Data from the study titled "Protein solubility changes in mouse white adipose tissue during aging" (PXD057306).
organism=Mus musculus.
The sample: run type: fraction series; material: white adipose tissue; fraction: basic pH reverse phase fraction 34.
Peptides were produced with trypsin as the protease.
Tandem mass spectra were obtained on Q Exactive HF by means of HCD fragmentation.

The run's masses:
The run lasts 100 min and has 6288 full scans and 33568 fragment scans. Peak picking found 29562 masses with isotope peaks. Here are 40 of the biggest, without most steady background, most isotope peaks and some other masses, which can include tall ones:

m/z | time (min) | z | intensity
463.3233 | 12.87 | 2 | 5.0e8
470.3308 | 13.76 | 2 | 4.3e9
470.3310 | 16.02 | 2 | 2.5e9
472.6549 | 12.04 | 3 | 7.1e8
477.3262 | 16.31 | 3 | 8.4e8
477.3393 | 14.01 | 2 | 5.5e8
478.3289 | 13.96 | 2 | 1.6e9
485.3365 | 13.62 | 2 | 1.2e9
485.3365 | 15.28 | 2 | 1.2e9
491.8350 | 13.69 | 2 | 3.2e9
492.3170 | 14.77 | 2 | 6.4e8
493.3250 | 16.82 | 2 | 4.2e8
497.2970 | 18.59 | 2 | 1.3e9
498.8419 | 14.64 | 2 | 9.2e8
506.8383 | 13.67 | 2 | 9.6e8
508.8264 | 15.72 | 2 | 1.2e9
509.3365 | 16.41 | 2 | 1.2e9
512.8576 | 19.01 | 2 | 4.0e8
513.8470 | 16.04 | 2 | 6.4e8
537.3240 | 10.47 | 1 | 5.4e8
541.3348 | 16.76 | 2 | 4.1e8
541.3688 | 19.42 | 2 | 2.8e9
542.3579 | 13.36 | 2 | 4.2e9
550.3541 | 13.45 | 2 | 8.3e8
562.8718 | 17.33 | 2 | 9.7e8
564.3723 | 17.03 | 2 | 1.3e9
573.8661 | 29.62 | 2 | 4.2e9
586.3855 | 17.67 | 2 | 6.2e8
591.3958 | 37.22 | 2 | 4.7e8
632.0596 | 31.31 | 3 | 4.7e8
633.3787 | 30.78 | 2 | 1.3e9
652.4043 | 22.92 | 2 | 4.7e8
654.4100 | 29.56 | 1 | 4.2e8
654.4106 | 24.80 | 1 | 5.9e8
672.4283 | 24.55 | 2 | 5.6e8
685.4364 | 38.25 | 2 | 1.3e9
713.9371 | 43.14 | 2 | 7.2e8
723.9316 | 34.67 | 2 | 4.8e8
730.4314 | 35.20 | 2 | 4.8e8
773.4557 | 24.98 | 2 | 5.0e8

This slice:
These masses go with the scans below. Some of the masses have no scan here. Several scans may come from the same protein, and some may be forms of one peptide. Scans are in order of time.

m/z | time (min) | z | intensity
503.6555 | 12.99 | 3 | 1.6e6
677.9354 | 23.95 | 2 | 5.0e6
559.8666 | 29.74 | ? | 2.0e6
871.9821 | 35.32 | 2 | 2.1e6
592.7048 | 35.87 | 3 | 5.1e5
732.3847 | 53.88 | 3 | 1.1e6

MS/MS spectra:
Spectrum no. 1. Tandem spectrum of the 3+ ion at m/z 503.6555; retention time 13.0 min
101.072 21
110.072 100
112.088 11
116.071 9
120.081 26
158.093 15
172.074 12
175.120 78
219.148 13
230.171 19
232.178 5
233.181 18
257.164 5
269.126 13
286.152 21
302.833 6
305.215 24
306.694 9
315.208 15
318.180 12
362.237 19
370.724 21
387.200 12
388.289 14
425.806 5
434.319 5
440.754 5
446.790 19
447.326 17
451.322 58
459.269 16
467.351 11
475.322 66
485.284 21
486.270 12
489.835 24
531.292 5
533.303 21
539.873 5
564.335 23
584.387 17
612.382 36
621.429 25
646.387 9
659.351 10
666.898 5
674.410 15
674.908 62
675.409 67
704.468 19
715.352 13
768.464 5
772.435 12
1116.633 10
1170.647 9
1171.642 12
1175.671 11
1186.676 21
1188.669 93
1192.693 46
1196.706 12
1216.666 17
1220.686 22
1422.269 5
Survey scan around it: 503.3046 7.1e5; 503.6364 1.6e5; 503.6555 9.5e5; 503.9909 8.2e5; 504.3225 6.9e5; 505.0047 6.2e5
Best hit: (tmtpro)-K(tmtpro)LQVQER
Confidence: moderate
Alternatives: (tmtpro)-LK(tmtpro)QDLQR (very weak)
Different peptides fit this precursor.
Peak identities, assuming the first: imm(Q) = 101.072 | imm(R-NH3) = 112.088 | y1-NH3 = 158.093 | y1 = 175.120 | y2-H2O = 286.152 | intact tag = 305.215 | b2++ = 425.806 | b3++ = 489.835 | y4 = 531.292 | y5 = 659.351 | y6 = 772.435

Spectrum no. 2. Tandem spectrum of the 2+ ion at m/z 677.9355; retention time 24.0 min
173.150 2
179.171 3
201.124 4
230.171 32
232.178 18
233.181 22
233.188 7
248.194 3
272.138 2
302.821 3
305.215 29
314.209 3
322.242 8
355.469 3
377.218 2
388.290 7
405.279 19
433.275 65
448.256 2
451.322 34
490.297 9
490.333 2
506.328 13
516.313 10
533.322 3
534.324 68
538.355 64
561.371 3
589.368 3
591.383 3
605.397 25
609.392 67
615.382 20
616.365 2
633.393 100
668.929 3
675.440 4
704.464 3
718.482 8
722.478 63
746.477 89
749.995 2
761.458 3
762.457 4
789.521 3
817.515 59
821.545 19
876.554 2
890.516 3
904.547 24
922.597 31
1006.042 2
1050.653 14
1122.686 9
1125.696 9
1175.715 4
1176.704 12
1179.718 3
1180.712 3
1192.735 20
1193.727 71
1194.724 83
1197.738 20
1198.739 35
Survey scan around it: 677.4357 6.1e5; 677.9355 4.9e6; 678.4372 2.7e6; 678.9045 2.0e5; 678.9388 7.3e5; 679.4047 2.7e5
Best hit: (tmtpro)-QTVLASK(tmtpro)
Confidence: very strong
Alternatives: n/a
Peak identities: int TV = 201.124 | intact tag = 305.215 | int TVL = 314.209 | a1 = 405.279 | b1 = 433.275 | y1 = 451.322 | a2 = 506.328 | b2-H2O = 516.313 | b2 = 534.324 | y2 = 538.355 | y3-H2O = 591.383 | a3 = 605.397 | y3 = 609.392 | b3-H2O = 615.382 | b3-NH3 = 616.365 | b3 = 633.393 | prec-H2O++ = 668.929 | y4-H2O = 704.464 | a4 = 718.482 | y4 = 722.478 | b4 = 746.477 | a5 = 789.521 | b5 = 817.515 | y5 = 821.545 | a6 = 876.554 | b6 = 904.547 | y6 = 922.597

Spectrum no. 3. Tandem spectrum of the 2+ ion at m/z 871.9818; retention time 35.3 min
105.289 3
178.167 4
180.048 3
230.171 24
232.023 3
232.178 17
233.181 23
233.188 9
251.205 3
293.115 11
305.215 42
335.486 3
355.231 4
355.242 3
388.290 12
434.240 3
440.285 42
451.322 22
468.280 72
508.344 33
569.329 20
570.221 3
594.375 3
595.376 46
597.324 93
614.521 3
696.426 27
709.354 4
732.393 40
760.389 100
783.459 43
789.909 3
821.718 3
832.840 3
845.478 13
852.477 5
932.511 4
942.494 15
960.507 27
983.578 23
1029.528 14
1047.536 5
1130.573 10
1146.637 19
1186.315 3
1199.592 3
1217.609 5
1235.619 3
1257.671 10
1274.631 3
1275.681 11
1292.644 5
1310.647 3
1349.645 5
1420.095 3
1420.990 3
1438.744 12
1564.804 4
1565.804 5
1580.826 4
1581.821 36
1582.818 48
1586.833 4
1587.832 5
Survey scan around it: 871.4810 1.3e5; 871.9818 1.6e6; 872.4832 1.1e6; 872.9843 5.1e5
Best hit: (tmtpro)-YEYLSSTSGK(tmtpro)
Confidence: very strong
Alternatives: n/a
Peak identities: int EY = 293.115 | intact tag = 305.215 | a1 = 440.285 | y1 = 451.322 | b1 = 468.280 | y2 = 508.344 | a2 = 569.329 | y3 = 595.376 | b2 = 597.324 | y4 = 696.426 | a3 = 732.393 | b3 = 760.389 | y5 = 783.459 | y6-H2O = 852.477 | a5 = 932.511 | b5-H2O = 942.494 | b5 = 960.507 | y7 = 983.578 | b6-H2O = 1029.528 | b6 = 1047.536 | b7-H2O = 1130.573 | y8 = 1146.637 | b8-H2O = 1217.609 | b8 = 1235.619 | y9-H2O = 1257.671 | b9-H2O = 1274.631 | y9 = 1275.681 | b9 = 1292.644

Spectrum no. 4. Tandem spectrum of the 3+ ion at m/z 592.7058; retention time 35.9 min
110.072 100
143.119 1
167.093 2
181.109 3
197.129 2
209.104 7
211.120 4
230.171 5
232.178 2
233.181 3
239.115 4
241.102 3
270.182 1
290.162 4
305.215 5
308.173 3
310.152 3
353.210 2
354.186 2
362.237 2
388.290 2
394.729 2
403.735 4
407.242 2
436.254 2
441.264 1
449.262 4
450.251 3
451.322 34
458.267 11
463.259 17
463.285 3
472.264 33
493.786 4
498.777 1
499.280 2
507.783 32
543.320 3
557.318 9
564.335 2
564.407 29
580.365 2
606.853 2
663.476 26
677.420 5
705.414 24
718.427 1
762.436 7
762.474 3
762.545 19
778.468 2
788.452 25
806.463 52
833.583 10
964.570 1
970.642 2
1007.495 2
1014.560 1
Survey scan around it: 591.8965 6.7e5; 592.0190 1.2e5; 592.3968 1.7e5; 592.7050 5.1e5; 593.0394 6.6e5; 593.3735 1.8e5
Best hit: (tmtpro)-GTEITHAVVIK(tmtpro)
Confidence: very strong
Alternatives: n/a
Peak identities: imm(H) = 110.072 | int HA-CO = 181.109 | int HA = 209.104 | int TH-CO = 211.120 | int TH = 239.115 | int AVV = 270.182 | intact tag = 305.215 | int HAV = 308.173 | int THA = 310.152 | b1 = 362.237 | int HAVV = 407.242 | y1 = 451.322 | b6-H2O++ = 463.259 | b2 = 463.285 | b6++ = 472.264 | b7-H2O++ = 498.777 | b7-H2O++ iso1 = 499.280 | b7++ = 507.783 | b8++ = 557.318 | a3 = 564.335 | y2 = 564.407 | b9++ = 606.853 | y3 = 663.476 | a4 = 677.420 | b4 = 705.414 | y4 = 762.545 | a5 = 778.468 | b5-H2O = 788.452 | b5 = 806.463 | y5 = 833.583 | y6 = 970.642 | b7 = 1014.560

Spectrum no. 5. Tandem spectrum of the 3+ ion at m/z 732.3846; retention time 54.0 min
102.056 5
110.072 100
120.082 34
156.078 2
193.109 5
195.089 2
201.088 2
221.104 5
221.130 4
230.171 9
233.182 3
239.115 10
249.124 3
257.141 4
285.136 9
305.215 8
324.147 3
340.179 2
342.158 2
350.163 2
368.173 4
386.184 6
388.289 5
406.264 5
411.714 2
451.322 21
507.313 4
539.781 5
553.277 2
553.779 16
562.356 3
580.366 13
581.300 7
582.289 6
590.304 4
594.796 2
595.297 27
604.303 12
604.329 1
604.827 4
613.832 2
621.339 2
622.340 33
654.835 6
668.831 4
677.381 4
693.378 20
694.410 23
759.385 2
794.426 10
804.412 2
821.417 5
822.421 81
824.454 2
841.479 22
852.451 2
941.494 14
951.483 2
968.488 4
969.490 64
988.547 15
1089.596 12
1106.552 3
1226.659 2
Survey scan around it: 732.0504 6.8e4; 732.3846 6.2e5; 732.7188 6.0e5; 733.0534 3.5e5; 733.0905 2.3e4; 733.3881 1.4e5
Best hit: (tmtpro)-TTDAEFHTFFNEK(tmtpro)
Confidence: very strong
Alternatives: n/a
Peak identities: imm(E) = 102.056 | imm(H) = 110.072 | imm(F) = 120.082 | int AE = 201.088 | int HT-H2O = 221.104 | int TF-CO = 221.130 | int HT = 239.115 | int TF = 249.124 | int FH-CO = 257.141 | int FH = 285.136 | intact tag = 305.215 | int FHT-H2O = 368.173 | int FHT = 386.184 | b1 = 406.264 | y1 = 451.322 | b2 = 507.313 | b7++ = 553.779 | y2-H2O = 562.356 | y2 = 580.366 | b8-H2O++ = 595.297 | b8++ = 604.303 | b3-H2O = 604.329 | y7-H2O++ = 604.827 | y7++ = 613.832 | b3 = 622.340 | b9-H2O++ = 668.831 | y3-NH3 = 677.381 | b4 = 693.378 | y3 = 694.410 | a5 = 794.426 | b5-H2O = 804.412 | b5 = 822.421 | y4-NH3 = 824.454 | y4 = 841.479 | a6 = 941.494 | b6-H2O = 951.483 | b6 = 969.490 | y5 = 988.547 | y6 = 1089.596 | b7 = 1106.552 | y7 = 1226.659

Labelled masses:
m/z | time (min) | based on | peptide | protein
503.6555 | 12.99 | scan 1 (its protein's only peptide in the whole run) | (tmtpro)-K(tmtpro)LQVQER (uncertain) | Cfap53, if the peptide is right (rests on one peptide)
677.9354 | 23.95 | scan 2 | (tmtpro)-QTVLASK(tmtpro) | Eif3c
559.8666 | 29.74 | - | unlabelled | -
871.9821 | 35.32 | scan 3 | (tmtpro)-YEYLSSTSGK(tmtpro) | Cdh5
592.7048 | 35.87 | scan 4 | (tmtpro)-GTEITHAVVIK(tmtpro) | Eif3c
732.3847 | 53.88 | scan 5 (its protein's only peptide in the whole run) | (tmtpro)-TTDAEFHTFFNEK(tmtpro) | F2 (rests on one peptide)

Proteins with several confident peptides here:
- Scans 2 and 4: 2 peptides of Eukaryotic translation initiation factor 3 subunit C (Eif3c, Q8R1B4). These scans cover residues 247-253 and 319-329 of its 911 residues.